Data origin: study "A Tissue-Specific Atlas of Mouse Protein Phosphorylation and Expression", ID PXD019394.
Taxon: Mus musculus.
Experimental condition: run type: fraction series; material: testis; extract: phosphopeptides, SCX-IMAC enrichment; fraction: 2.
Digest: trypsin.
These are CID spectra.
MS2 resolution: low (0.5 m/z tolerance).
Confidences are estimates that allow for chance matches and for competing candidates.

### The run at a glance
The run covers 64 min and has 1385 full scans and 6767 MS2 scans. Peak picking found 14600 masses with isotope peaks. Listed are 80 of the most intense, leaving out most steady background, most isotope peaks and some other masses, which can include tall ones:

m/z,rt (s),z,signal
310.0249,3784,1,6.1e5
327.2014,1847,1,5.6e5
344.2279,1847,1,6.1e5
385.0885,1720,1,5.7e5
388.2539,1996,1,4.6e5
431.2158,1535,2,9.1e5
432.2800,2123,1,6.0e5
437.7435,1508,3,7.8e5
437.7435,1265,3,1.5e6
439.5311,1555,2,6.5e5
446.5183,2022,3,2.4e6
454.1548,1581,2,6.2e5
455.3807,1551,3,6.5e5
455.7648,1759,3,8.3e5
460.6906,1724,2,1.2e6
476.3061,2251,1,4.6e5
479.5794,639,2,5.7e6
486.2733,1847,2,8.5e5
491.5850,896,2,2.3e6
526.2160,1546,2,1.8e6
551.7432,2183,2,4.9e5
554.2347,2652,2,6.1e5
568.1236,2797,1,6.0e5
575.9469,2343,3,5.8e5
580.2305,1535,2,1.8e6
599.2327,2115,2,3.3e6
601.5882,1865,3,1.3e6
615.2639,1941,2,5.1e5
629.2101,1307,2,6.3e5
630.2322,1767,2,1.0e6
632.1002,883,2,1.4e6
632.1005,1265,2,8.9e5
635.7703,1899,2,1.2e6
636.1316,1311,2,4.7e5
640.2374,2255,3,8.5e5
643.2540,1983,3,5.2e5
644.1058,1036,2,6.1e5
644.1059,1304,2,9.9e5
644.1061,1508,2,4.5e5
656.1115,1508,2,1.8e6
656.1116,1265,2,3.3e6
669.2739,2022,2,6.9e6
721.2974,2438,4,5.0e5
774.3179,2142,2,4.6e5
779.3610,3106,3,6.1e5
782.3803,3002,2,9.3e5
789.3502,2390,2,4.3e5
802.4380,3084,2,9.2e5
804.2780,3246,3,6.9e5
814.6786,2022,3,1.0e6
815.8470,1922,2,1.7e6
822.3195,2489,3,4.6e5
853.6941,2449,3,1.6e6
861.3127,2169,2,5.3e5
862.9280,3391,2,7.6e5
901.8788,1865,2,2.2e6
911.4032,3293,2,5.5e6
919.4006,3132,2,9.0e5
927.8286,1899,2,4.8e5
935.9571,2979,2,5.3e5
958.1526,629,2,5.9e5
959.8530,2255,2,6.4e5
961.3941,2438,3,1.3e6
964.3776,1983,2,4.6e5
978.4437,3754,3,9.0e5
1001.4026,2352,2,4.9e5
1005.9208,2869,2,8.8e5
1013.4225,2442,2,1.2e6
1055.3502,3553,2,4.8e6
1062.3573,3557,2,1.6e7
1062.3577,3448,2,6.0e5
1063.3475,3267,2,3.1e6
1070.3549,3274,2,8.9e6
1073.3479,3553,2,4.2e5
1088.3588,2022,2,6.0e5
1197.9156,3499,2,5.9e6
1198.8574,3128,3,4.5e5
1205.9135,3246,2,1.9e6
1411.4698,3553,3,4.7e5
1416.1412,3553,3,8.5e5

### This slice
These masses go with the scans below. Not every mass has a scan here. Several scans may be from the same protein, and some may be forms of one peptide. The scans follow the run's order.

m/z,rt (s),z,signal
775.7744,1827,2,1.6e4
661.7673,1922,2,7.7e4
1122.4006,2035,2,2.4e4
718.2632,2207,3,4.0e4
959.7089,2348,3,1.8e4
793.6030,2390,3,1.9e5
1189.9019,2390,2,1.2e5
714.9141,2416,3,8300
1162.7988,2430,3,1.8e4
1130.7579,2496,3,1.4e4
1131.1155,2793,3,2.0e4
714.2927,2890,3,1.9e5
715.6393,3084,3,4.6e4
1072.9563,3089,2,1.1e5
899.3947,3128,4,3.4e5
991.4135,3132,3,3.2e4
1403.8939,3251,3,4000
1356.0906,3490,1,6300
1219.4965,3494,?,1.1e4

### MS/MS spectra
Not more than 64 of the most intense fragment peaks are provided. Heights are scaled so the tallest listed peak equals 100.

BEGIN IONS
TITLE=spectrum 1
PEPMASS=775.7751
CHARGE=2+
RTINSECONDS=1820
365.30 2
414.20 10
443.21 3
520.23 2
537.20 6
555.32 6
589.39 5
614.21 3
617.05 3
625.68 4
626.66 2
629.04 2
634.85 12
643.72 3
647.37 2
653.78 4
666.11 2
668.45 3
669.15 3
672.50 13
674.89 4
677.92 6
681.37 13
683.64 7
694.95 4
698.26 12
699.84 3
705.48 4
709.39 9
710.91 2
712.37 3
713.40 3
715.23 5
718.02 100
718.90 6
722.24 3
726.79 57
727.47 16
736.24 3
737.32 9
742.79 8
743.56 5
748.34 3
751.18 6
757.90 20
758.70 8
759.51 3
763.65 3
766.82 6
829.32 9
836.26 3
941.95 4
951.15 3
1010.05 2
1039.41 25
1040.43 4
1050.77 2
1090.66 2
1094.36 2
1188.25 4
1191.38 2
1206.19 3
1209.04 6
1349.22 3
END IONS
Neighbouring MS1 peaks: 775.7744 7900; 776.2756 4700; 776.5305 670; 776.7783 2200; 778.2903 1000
Candidate sequences:
1. SPC(cam)S(ph)PLNC(cam)GSS(ph)PK (60%)
2. S(ph)PC(cam)SPLNC(cam)GSS(ph)PK (20%)
3. SPC(cam)S(ph)PLNC(cam)GS(ph)SPK (15%)
Source protein: Protein tyrosine phosphatase domain-containing protein 1 (Ptpdc1, Q6NZK8)
Matched peaks (first sequence):
726.79 precursor-H3PO4++
1039.41 y9
698.26 y6-NH3
634.85 y11-H3PO4++
414.20 b4-H3PO4
829.32 y7
555.32 y5
537.20 y5-H2O
715.23 y6
1040.43 y9 M+1
836.26 b7
722.24 b6
520.23 y9++

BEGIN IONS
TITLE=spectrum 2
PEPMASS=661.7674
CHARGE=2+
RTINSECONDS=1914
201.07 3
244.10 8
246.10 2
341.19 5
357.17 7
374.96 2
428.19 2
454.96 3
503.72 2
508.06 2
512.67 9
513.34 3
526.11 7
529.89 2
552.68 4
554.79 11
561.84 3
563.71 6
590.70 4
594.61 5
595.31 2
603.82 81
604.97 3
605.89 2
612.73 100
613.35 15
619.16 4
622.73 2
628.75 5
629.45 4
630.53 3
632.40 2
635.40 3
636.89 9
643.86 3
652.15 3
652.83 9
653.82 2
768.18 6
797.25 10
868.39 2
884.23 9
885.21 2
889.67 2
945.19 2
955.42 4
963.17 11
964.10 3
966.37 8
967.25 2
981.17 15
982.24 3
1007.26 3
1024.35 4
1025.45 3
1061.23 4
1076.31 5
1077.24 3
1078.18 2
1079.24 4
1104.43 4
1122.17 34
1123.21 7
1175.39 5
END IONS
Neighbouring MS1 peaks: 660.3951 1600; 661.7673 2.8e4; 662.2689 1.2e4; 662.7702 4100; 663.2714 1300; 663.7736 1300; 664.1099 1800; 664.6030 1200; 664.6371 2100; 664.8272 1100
Candidate sequences:
1. TVS(ph)ASS(ph)TGDLPK (75%)
2. TVS(ph)ASST(ph)GDLPK (25%)
Source protein: SRSF protein kinase 2 (Srpk2, O54781)
Matched peaks (first sequence):
612.73 precursor-H3PO4++
1122.17 y10
797.25 y7
512.67 y10-H3PO4++
884.23 y8
652.83 precursor-H2O++
966.37 b9
244.10 y2
357.17 y3
526.11 b5
1123.21 y10 M+1
341.19 b4-H3PO4
1061.23 b10-H2O
1079.24 b10
1104.43 y10-H2O
1024.35 y10-H3PO4
955.42 y9
1025.45 y10-H3PO4 M+1
561.84 y10++
201.07 b2
508.06 b5-H2O
885.21 y8 M+1
967.25 b9 M+1
428.19 b5-H3PO4

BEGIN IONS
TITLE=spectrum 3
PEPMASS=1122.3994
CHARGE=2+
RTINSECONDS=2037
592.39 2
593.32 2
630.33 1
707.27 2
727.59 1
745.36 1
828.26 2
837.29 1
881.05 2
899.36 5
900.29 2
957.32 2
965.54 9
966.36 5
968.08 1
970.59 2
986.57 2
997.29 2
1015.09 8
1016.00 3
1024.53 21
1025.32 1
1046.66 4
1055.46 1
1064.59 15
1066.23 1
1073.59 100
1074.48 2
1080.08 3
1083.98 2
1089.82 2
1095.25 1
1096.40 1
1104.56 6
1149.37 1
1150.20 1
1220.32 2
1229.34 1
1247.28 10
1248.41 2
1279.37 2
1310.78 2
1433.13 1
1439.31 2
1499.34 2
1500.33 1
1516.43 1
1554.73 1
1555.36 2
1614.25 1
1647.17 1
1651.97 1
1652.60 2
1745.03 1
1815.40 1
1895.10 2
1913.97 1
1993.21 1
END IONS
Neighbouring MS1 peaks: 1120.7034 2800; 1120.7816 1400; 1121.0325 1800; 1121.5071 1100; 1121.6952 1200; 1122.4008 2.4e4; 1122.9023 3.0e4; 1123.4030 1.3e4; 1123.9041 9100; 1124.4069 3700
Candidate sequences:
1. SQGPEMDT(ph)AS(ph)DEEDTSGLSK (98%)
Source protein: Ankyrin repeat domain 48 (Ankrd48, D3Z4K0)
Matched peaks:
1073.59 precursor-H3PO4++
1247.28 y11
965.54 y9
1015.09 y18++
899.36 b9-H3PO4
966.36 y9 M+1
1248.41 y11 M+1
900.29 b9-H3PO4 M+1
592.39 y6
1499.34 y13
997.29 b9
828.26 b8-H3PO4
1439.31 b13-H3PO4
1516.43 y14-H3PO4
1066.23 b10-H3PO4
1149.37 y11-H3PO4
1500.33 y13 M+1

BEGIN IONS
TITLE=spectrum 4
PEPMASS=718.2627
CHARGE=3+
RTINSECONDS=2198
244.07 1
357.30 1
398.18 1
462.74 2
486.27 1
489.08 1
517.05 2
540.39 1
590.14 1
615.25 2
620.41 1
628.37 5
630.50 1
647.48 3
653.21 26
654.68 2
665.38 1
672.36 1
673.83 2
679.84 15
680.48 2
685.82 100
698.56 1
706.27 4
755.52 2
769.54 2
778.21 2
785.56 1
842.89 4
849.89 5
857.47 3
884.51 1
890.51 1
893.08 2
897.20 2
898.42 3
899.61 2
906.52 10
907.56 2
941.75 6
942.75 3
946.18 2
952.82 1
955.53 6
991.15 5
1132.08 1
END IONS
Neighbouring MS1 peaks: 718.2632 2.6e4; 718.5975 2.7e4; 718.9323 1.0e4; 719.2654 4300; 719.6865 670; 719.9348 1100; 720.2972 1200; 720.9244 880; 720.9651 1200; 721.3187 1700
Candidate sequences:
1. TAS(ph)ETRS(ph)EGS(ph)EYEEIPK (70%)
2. TAS(ph)ET(ph)RSEGS(ph)EYEEIPK (10%)
3. TASET(ph)RS(ph)EGS(ph)EYEEIPK (5%)
Source protein: Protein PRRC2A (Prrc2a, Q7TSC1)
Matched peaks (first sequence):
685.82 precursor-H3PO4+++
906.52 b15-H3PO4++
941.75 y15-H3PO4++
849.89 b14-H3PO4++
842.89 y13++
778.21 y6
615.25 y5
893.08 b7

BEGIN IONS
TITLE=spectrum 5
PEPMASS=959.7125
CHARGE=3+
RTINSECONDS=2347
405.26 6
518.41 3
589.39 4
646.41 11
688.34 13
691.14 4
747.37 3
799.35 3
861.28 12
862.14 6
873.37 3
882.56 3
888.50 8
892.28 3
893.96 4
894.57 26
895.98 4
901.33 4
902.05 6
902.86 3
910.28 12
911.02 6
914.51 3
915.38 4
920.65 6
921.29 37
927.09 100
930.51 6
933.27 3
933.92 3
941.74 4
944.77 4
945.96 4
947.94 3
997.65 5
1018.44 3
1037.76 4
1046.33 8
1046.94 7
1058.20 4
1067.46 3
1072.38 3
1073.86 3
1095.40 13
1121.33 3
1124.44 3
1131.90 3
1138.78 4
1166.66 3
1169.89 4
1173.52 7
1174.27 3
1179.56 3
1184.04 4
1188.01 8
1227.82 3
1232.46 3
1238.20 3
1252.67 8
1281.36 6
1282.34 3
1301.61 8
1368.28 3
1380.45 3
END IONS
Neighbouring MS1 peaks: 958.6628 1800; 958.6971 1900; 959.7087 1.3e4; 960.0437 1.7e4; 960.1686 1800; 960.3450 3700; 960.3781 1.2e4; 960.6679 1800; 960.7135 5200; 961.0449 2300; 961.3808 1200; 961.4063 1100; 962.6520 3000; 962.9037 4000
Candidate sequences: no reliable match

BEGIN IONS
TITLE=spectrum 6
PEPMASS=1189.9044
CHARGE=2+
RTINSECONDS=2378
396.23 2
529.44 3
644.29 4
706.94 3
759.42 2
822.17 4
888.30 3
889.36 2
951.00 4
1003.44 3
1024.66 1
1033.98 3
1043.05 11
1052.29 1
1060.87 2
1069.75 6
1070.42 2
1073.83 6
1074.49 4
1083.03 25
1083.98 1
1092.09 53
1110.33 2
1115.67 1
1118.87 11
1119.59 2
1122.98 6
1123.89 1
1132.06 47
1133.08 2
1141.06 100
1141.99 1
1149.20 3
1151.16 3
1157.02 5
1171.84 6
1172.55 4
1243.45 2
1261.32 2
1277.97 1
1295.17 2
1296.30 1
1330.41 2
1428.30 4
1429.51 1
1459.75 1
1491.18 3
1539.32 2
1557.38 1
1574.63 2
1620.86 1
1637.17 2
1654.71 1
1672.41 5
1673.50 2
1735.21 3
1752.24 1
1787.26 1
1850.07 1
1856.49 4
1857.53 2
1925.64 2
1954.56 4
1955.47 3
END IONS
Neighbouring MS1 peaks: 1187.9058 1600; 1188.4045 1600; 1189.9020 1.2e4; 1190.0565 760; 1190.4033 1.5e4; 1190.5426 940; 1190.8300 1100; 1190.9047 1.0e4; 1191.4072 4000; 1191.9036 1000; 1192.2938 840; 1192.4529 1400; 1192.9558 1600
Candidate sequences:
1. RTS(ph)S(ph)DDES(ph)EEDEDDLLQR (55%)
2. RT(ph)SS(ph)DDES(ph)EEDEDDLLQR (25%)
3. RT(ph)S(ph)SDDES(ph)EEDEDDLLQR (20%)
Source protein: U3 small nucleolar RNA-associated protein 18 homolog (Utp18, Q5SSI6)
Matched peaks (first sequence):
1141.06 precursor-H3PO4++
1132.06 y9
1672.41 y13
822.17 b6
644.29 y5
1856.49 y15-H3PO4
1428.30 y11
1954.56 y15
951.00 b7
888.30 y7
1735.21 b13
1955.47 y15 M+1
1491.18 b11
706.94 b5
1149.20 b9-H3PO4
1003.44 y8
1857.53 y15-H3PO4 M+1
759.42 y6
1673.50 y13 M+1
1133.08 y9 M+1
889.36 y7 M+1
1330.41 y11-H3PO4
1574.63 y13-H3PO4
1637.17 b13-H3PO4
1752.24 b14-H3PO4

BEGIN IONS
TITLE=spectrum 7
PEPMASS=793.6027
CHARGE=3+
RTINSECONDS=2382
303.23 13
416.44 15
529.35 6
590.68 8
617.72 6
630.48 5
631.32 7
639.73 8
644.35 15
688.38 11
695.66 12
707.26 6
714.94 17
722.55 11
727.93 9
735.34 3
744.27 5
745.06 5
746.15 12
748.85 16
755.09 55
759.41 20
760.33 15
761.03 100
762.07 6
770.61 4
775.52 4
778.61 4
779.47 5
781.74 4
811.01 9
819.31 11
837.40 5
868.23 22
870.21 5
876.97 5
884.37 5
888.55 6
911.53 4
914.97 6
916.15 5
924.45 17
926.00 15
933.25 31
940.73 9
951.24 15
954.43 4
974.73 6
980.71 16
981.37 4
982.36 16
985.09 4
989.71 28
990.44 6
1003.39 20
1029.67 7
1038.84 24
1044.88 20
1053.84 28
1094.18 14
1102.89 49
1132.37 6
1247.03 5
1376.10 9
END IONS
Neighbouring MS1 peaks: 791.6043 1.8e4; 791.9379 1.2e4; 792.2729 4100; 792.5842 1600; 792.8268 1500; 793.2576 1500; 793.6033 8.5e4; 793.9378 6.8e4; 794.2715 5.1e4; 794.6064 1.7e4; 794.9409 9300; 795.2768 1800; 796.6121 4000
Candidate sequences:
1. RTS(ph)S(ph)DDES(ph)EEDEDDLLQR (45%)
2. RT(ph)S(ph)SDDES(ph)EEDEDDLLQR (30%)
3. RT(ph)SS(ph)DDES(ph)EEDEDDLLQR (20%)
Source protein: U3 small nucleolar RNA-associated protein 18 homolog (Utp18, Q5SSI6)
Matched peaks (first sequence):
761.03 precursor-H3PO4+++
1102.89 b17++
933.25 b15-H3PO4++ or b7-H2O
989.71 b16-H3PO4++
1053.84 b17-H3PO4++
1038.84 b16++
868.23 b13++
1003.39 y8
759.41 y6
714.94 y11++
982.36 b15++
926.00 b14++
644.35 y5
951.24 b7
303.23 y2
746.15 b11++
819.31 b13-H3PO4++
811.01 b12++
639.73 b10-H3PO4++
631.32 y10++
888.55 y7
529.35 y4
707.26 b5
1132.37 y9
779.47 y12++
876.97 b14-H3PO4++

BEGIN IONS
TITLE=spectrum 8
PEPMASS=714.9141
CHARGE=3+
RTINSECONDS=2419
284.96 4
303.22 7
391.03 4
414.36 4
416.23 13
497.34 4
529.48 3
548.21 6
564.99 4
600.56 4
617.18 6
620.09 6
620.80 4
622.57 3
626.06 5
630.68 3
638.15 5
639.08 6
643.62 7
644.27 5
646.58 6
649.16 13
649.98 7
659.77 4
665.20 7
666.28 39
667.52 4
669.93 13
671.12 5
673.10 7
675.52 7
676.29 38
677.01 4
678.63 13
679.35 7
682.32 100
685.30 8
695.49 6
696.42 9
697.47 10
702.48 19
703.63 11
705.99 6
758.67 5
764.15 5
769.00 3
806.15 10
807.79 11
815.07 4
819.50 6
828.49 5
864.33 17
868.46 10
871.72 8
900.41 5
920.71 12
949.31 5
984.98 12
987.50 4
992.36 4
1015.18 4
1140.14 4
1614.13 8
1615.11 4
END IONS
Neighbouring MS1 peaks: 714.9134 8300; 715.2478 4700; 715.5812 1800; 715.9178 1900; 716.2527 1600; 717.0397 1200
Candidate sequences:
1. TS(ph)SDDES(ph)EEDEDDLLQR (25%)
2. TSS(ph)DDES(ph)EEDEDDLLQR (25%)
3. T(ph)SSDDES(ph)EEDEDDLLQR (25%)
4. TS(ph)S(ph)DDESEEDEDDLLQR (5%)
Source protein: U3 small nucleolar RNA-associated protein 18 homolog (Utp18, Q5SSI6), if the peptide is right
Matched peaks (first sequence):
682.32 precursor-H3PO4+++
666.28 y11-H3PO4++
864.33 b14++
416.23 y3
984.98 b16++
920.71 b15++
807.79 b13++
871.72 b15-H3PO4++
303.22 y2
643.62 b11-H3PO4++
617.18 b6-H3PO4
758.67 b13-H3PO4++
644.27 y5
1140.14 b9
529.48 y4

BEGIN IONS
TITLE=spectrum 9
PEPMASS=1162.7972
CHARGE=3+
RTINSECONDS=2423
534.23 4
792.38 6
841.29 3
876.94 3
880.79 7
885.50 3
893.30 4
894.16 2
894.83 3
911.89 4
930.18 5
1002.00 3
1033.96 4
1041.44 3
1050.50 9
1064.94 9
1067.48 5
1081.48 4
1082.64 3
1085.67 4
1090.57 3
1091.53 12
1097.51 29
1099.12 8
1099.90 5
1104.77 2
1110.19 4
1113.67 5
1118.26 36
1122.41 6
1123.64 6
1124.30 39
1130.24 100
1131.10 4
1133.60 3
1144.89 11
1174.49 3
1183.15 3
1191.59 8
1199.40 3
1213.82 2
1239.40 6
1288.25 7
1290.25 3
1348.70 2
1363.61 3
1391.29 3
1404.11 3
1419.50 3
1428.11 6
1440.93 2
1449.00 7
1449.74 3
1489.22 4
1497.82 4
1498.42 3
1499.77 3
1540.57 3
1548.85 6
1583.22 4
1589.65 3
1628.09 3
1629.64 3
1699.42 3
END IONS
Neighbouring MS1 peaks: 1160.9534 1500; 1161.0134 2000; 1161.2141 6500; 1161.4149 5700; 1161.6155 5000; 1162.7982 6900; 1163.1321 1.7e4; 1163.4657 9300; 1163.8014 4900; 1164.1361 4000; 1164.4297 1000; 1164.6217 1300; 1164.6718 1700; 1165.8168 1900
Candidate sequences:
1. AAFTTPDHAPLS(ph)PQSSVASS(ph)GS(ph)EQTEEQGSSR (35%)
2. AAFTTPDHAPLS(ph)PQSSVAS(ph)SGS(ph)EQTEEQGSSR (20%)
3. AAFTTPDHAPLS(ph)PQSSVAS(ph)S(ph)GSEQTEEQGSSR (10%)
4. AAFTTPDHAPLS(ph)PQS(ph)SVASSGS(ph)EQTEEQGSSR (5%)
Source protein: Protein Smaug homolog 2 (Samd4b, Q80XS6), if the peptide is right
Matched peaks (first sequence):
1130.24 precursor-H3PO4+++
1050.50 y20-H3PO4++
1191.59 b12-H3PO4
1548.85 y28++
792.38 y7
1428.11 b27-H3PO4++
534.23 y5
893.30 y8
1085.67 b21++
1499.77 y28-H3PO4++
1002.00 y19-H3PO4++
1183.15 y21++
841.29 b8
1363.61 b26-H3PO4++
894.16 y8 M+1

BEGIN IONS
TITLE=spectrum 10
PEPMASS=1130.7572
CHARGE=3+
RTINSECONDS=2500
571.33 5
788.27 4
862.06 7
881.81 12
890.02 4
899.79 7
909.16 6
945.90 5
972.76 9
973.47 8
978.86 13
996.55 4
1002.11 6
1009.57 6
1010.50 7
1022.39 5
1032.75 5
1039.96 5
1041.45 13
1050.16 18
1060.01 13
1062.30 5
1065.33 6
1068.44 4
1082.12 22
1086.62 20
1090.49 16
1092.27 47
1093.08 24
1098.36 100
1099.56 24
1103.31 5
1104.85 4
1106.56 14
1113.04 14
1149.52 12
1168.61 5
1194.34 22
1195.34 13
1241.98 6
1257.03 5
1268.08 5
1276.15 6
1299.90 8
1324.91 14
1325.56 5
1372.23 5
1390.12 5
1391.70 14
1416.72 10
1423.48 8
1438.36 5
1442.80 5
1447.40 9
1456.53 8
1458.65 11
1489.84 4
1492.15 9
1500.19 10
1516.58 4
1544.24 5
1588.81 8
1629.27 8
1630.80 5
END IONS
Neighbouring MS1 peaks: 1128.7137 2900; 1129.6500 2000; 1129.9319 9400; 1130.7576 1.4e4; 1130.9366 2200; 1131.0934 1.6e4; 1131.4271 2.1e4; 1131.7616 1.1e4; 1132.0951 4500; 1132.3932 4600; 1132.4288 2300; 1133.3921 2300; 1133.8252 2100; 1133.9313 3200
Candidate sequences:
1. SPDLSNQNSDQANEEWET(ph)ASESSDFAS(ph)ER (20%)
2. SPDLSNQNSDQANEEWET(ph)ASESS(ph)DFASER (20%)
3. SPDLSNQNSDQANEEWET(ph)ASES(ph)SDFASER (15%)
4. S(ph)PDLSNQNSDQANEEWETASESS(ph)DFASER (5%)
Source protein: Protein PRRC2A (Prrc2a, Q7TSC1), if the peptide is right
Matched peaks (first sequence):
1098.36 precursor-H3PO4+++
1194.34 y10
1050.16 b19-H3PO4++
1324.91 y22++
1041.45 b10-NH3
1195.34 y10 M+1
972.76 b17++
1010.50 y16++
1276.15 y22-H3PO4++
1544.24 b27++
945.90 y15++
1268.08 y21++
788.27 y13++

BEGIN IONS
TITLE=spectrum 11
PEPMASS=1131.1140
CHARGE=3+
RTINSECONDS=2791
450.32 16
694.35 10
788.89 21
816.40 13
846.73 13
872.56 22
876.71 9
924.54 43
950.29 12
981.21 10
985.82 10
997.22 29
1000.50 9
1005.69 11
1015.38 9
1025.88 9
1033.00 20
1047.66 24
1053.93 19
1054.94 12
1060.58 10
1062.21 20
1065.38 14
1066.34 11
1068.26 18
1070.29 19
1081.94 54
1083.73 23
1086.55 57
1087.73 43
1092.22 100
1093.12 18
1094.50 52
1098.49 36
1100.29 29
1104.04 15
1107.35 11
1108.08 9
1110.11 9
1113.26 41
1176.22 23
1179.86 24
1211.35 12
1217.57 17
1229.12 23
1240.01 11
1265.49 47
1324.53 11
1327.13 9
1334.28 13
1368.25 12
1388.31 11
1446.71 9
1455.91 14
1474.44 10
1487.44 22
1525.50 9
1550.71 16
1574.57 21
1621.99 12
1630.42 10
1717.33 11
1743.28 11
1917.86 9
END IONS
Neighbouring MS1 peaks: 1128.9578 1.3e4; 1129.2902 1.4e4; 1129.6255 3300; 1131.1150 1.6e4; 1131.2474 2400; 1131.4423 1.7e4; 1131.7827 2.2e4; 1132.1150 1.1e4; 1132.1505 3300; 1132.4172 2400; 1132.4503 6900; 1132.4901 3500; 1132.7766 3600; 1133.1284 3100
Candidate sequences:
1. RS(ph)SMSSC(cam)GSSGYFSSS(ph)PT(ph)LSSSPPVLC(cam)NPK (50%)
2. RSSMS(ph)SC(cam)GSSGYFSSS(ph)PT(ph)LSSSPPVLC(cam)NPK (5%)
3. RSSMSS(ph)C(cam)GSSGYFSSS(ph)PT(ph)LSSSPPVLC(cam)NPK (5%)
4. RSS(ph)MSSC(cam)GSSGYFSSS(ph)PT(ph)LSSSPPVLC(cam)NPK (5%)
Source protein: DEP domain-containing mTOR-interacting protein (Deptor, Q570Y9), if the peptide is right
Matched peaks (first sequence):
924.54 y8
1047.66 b18++
872.56 y15++
788.89 y14++
1574.57 b28++ or b29-H3PO4++
1033.00 y18++
1104.04 b19++
1107.35 b10
1474.44 b13
1525.50 b28-H3PO4++ or y28-H2O++
1917.86 y17

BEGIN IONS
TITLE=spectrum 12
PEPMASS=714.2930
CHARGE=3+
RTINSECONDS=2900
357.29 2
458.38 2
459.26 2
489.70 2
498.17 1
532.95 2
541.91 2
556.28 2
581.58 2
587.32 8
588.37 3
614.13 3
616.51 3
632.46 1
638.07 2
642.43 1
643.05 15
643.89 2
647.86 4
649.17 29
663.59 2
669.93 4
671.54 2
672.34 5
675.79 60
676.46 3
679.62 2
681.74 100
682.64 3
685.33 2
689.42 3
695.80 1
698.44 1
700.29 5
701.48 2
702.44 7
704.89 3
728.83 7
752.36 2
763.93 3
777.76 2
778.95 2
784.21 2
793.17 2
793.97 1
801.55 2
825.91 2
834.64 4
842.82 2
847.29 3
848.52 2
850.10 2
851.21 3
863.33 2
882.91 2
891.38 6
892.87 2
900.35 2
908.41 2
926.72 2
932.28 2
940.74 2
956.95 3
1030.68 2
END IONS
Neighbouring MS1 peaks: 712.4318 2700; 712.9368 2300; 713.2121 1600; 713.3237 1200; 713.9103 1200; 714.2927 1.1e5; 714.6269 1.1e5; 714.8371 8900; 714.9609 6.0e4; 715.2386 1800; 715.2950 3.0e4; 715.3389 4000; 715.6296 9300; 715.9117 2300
Candidate sequences:
1. LDNVS(ph)HTPS(ph)S(ph)YIETLPK (30%)
2. LDNVS(ph)HT(ph)PSS(ph)YIETLPK (30%)
3. LDNVSHT(ph)PS(ph)S(ph)YIETLPK (20%)
4. LDNVS(ph)HT(ph)PS(ph)SYIETLPK (10%)
Source protein: Nucleosome assembly protein 1-like 4 (Nap1l4, Q78ZA7)
Matched peaks (first sequence):
681.74 precursor-H3PO4+++
649.17 y11-H3PO4++
587.32 y5
728.83 b12-H3PO4++
700.29 y6
672.34 b11-H3PO4++
647.86 y10++
956.95 y15++
847.29 b7
588.37 y5 M+1
458.38 y4
777.76 b12++
863.33 y7
701.48 y6 M+1

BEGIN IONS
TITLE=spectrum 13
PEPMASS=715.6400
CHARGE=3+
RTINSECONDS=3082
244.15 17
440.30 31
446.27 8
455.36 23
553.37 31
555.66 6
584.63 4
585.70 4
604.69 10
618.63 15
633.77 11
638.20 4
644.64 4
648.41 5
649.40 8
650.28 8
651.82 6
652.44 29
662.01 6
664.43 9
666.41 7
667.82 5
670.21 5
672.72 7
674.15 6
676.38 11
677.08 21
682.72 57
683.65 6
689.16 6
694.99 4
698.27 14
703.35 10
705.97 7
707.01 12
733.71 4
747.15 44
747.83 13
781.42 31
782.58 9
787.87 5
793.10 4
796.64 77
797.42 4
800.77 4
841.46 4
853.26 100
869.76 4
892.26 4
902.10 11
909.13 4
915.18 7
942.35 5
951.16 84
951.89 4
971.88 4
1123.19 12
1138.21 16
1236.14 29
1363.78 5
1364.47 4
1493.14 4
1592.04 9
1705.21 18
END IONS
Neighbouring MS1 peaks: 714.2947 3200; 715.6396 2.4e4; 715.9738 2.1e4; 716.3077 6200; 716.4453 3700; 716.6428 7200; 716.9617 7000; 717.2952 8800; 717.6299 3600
Candidate sequences:
1. S(ph)EVNS(ph)EDSDIQEVLPVPK (60%)
2. SEVNS(ph)EDS(ph)DIQEVLPVPK (25%)
3. S(ph)EVNSEDS(ph)DIQEVLPVPK (15%)
Source protein: Testis-specific Y-encoded-like protein 2 (Tspyl2, Q7TQI8)
Matched peaks (first sequence):
853.26 b14++
951.16 b16++ or b17-H3PO4++
796.64 b13++
682.72 b11++
747.15 b12++
440.30 y4
781.42 y7
553.37 y5
652.44 y6
1236.14 b10
455.36 y8++
677.08 b5
244.15 y2
1138.21 b10-H3PO4
618.63 b10++
698.27 b12-H3PO4++
1123.19 b9
633.77 b11-H3PO4++
902.10 b15++
782.58 y7 M+1
942.35 b16-H2O++
787.87 b13-H2O++
670.21 y12++
1364.47 b11

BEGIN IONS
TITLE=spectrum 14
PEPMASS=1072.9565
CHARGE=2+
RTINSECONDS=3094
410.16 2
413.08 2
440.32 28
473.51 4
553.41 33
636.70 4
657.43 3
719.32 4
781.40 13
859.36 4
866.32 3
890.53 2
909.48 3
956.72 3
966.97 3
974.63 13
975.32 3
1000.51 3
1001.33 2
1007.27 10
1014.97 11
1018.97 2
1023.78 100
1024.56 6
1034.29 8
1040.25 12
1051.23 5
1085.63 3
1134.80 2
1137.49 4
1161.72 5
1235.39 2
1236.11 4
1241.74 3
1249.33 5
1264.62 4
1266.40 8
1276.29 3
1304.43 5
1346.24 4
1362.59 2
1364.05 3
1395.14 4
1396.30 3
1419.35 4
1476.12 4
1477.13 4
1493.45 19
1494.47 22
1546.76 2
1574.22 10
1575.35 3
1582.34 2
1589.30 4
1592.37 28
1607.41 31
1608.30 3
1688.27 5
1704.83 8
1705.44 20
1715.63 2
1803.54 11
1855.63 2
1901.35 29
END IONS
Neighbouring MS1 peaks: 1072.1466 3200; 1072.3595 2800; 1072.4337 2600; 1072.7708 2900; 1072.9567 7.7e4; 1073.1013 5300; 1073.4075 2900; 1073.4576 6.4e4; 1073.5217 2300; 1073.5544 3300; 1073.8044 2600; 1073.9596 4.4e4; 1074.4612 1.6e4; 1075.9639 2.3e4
Candidate sequences:
1. SEVNS(ph)EDS(ph)DIQEVLPVPK (80%)
2. S(ph)EVNSEDS(ph)DIQEVLPVPK (15%)
Source protein: Testis-specific Y-encoded-like protein 2 (Tspyl2, Q7TQI8)
Matched peaks (first sequence):
1023.78 precursor-H3PO4++
553.41 y5
1607.41 b14-H3PO4
1901.35 b16
1592.37 b13
440.32 y4
1494.47 b13-H3PO4
1705.44 b14
1493.45 b12
781.40 y7
1803.54 b16-H3PO4
1574.22 b13-H2O
1266.40 b11-H3PO4
1704.83 b15-H3PO4
1304.43 y11
1346.24 b11-H2O
1137.49 y10
1236.11 b10
909.48 y8
866.32 y15-H3PO4++
1608.30 b14-H3PO4 M+1
413.08 b4-NH3
1715.63 y14

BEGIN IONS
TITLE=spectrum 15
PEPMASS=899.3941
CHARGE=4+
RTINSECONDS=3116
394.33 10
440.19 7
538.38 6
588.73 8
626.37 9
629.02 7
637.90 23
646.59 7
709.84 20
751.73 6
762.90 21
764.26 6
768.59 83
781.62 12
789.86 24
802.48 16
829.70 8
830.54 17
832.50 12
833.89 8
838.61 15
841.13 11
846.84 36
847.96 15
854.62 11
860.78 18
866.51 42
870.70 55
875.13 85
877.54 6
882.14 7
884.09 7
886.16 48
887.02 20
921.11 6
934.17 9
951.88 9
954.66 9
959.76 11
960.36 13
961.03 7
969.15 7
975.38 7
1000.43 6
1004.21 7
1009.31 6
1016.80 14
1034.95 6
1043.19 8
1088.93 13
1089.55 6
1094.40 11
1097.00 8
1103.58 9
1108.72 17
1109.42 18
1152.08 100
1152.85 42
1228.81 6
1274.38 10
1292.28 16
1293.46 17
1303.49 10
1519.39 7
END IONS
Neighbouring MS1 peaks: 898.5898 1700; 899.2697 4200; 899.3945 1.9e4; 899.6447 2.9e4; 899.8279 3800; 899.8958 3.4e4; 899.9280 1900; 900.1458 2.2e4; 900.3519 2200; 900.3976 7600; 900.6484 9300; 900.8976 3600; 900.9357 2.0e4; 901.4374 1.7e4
Candidate sequences:
1. AQAPTS(ph)PPC(cam)NSTPSSLLLNC(cam)S(ph)PSLS(ph)PLHPAPR (55%)
2. AQAPTS(ph)PPC(cam)NSTPSSLLLNC(cam)S(ph)PS(ph)LSPLHPAPR (10%)
3. AQAPT(ph)SPPC(cam)NSTPSSLLLNC(cam)S(ph)PSLS(ph)PLHPAPR (5%)
4. AQAPTS(ph)PPC(cam)NSTPSSLLLNC(cam)SPS(ph)LS(ph)PLHPAPR (5%)
Source protein: Adrenocortical dysplasia protein (Acd, Q5EE38), if the peptide is right
Matched peaks (first sequence):
1152.08 y20++
875.13 precursor-H3PO4++++
768.59 y20+++
846.84 y14++ or b17-H3PO4++
789.86 b16-H3PO4++ or y13++
709.84 y12++
802.48 y21+++ or a8
1016.80 y17++
1088.93 b20++
959.76 y16++ or b19-H3PO4++
854.62 y15-H3PO4++
394.33 y7++
1274.38 b12-H2O
1303.49 y23++
1103.58 y19++
951.88 b18++
626.37 y11++
440.19 y4
538.38 b6-H3PO4

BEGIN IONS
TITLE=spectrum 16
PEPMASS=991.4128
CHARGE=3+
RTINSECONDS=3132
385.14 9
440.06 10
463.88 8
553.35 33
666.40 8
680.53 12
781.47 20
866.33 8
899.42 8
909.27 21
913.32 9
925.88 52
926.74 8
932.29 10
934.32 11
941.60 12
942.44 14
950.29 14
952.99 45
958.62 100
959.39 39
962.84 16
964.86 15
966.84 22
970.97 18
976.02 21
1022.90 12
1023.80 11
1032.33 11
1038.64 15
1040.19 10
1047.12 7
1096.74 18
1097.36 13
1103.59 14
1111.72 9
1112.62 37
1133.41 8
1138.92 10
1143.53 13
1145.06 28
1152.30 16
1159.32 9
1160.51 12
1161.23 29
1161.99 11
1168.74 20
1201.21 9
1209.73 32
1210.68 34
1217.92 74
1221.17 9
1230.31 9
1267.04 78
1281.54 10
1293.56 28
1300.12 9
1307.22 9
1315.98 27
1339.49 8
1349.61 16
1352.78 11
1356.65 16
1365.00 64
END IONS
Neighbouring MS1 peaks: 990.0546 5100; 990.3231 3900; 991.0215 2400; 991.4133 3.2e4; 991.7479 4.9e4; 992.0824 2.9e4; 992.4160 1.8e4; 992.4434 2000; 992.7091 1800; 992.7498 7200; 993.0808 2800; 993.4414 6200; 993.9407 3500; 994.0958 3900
Candidate sequences:
1. IYGEERS(ph)EVNS(ph)EDS(ph)DIQEVLPVPK (45%)
2. IY(ph)GEERSEVNS(ph)EDS(ph)DIQEVLPVPK (35%)
Source protein: Testis-specific Y-encoded-like protein 2 (Tspyl2, Q7TQI8), if the peptide is right
Matched peaks (first sequence):
958.62 precursor-H3PO4+++
1267.04 b20++
1217.92 b20-H3PO4++
1365.00 b22++
1210.68 b19++
553.35 y5
1315.98 b22-H3PO4++ or b21++
966.84 b15-H2O++
976.02 b15++
781.47 y7
1096.74 b17++
964.86 y16++
1143.53 b9
1032.33 b16++
899.42 y22+++
1047.12 b17-H3PO4++

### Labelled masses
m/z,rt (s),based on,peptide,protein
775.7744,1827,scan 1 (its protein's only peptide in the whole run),SPC(cam)S(ph)PLNC(cam)GSS(ph)PK (site uncertain),Ptpdc1 (rests on one peptide)
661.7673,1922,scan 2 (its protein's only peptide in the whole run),TVS(ph)ASS(ph)TGDLPK (site uncertain),Srpk2 (rests on one peptide)
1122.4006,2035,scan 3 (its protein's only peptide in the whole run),SQGPEMDT(ph)AS(ph)DEEDTSGLSK,Ankrd48 (rests on one peptide)
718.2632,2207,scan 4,TAS(ph)ETRS(ph)EGS(ph)EYEEIPK (site uncertain),Prrc2a
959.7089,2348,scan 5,unknown,-
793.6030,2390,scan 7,RTS(ph)S(ph)DDES(ph)EEDEDDLLQR (site uncertain),Utp18
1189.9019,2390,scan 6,RTS(ph)S(ph)DDES(ph)EEDEDDLLQR (site uncertain),Utp18
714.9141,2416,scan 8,TS(ph)SDDES(ph)EEDEDDLLQR (only a guess),"Utp18, if the peptide is right"
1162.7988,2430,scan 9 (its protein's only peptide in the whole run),AAFTTPDHAPLS(ph)PQSSVASS(ph)GS(ph)EQTEEQGSSR (only a guess),"Samd4b, if the peptide is right (rests on one peptide)"
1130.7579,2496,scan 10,SPDLSNQNSDQANEEWET(ph)ASESSDFAS(ph)ER (only a guess),"Prrc2a, if the peptide is right"
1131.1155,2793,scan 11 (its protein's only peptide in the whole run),RS(ph)SMSSC(cam)GSSGYFSSS(ph)PT(ph)LSSSPPVLC(cam)NPK (uncertain),"Deptor, if the peptide is right (rests on one peptide)"
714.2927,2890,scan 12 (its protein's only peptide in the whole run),LDNVS(ph)HTPS(ph)S(ph)YIETLPK (site uncertain),Nap1l4 (rests on one peptide)
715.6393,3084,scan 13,S(ph)EVNS(ph)EDSDIQEVLPVPK (site uncertain),Tspyl2
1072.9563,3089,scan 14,SEVNS(ph)EDS(ph)DIQEVLPVPK (site uncertain),Tspyl2
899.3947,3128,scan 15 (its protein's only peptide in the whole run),AQAPTS(ph)PPC(cam)NSTPSSLLLNC(cam)S(ph)PSLS(ph)PLHPAPR (uncertain),"Acd, if the peptide is right (rests on one peptide)"
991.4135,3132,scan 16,IYGEERS(ph)EVNS(ph)EDS(ph)DIQEVLPVPK (only a guess),"Tspyl2, if the peptide is right"
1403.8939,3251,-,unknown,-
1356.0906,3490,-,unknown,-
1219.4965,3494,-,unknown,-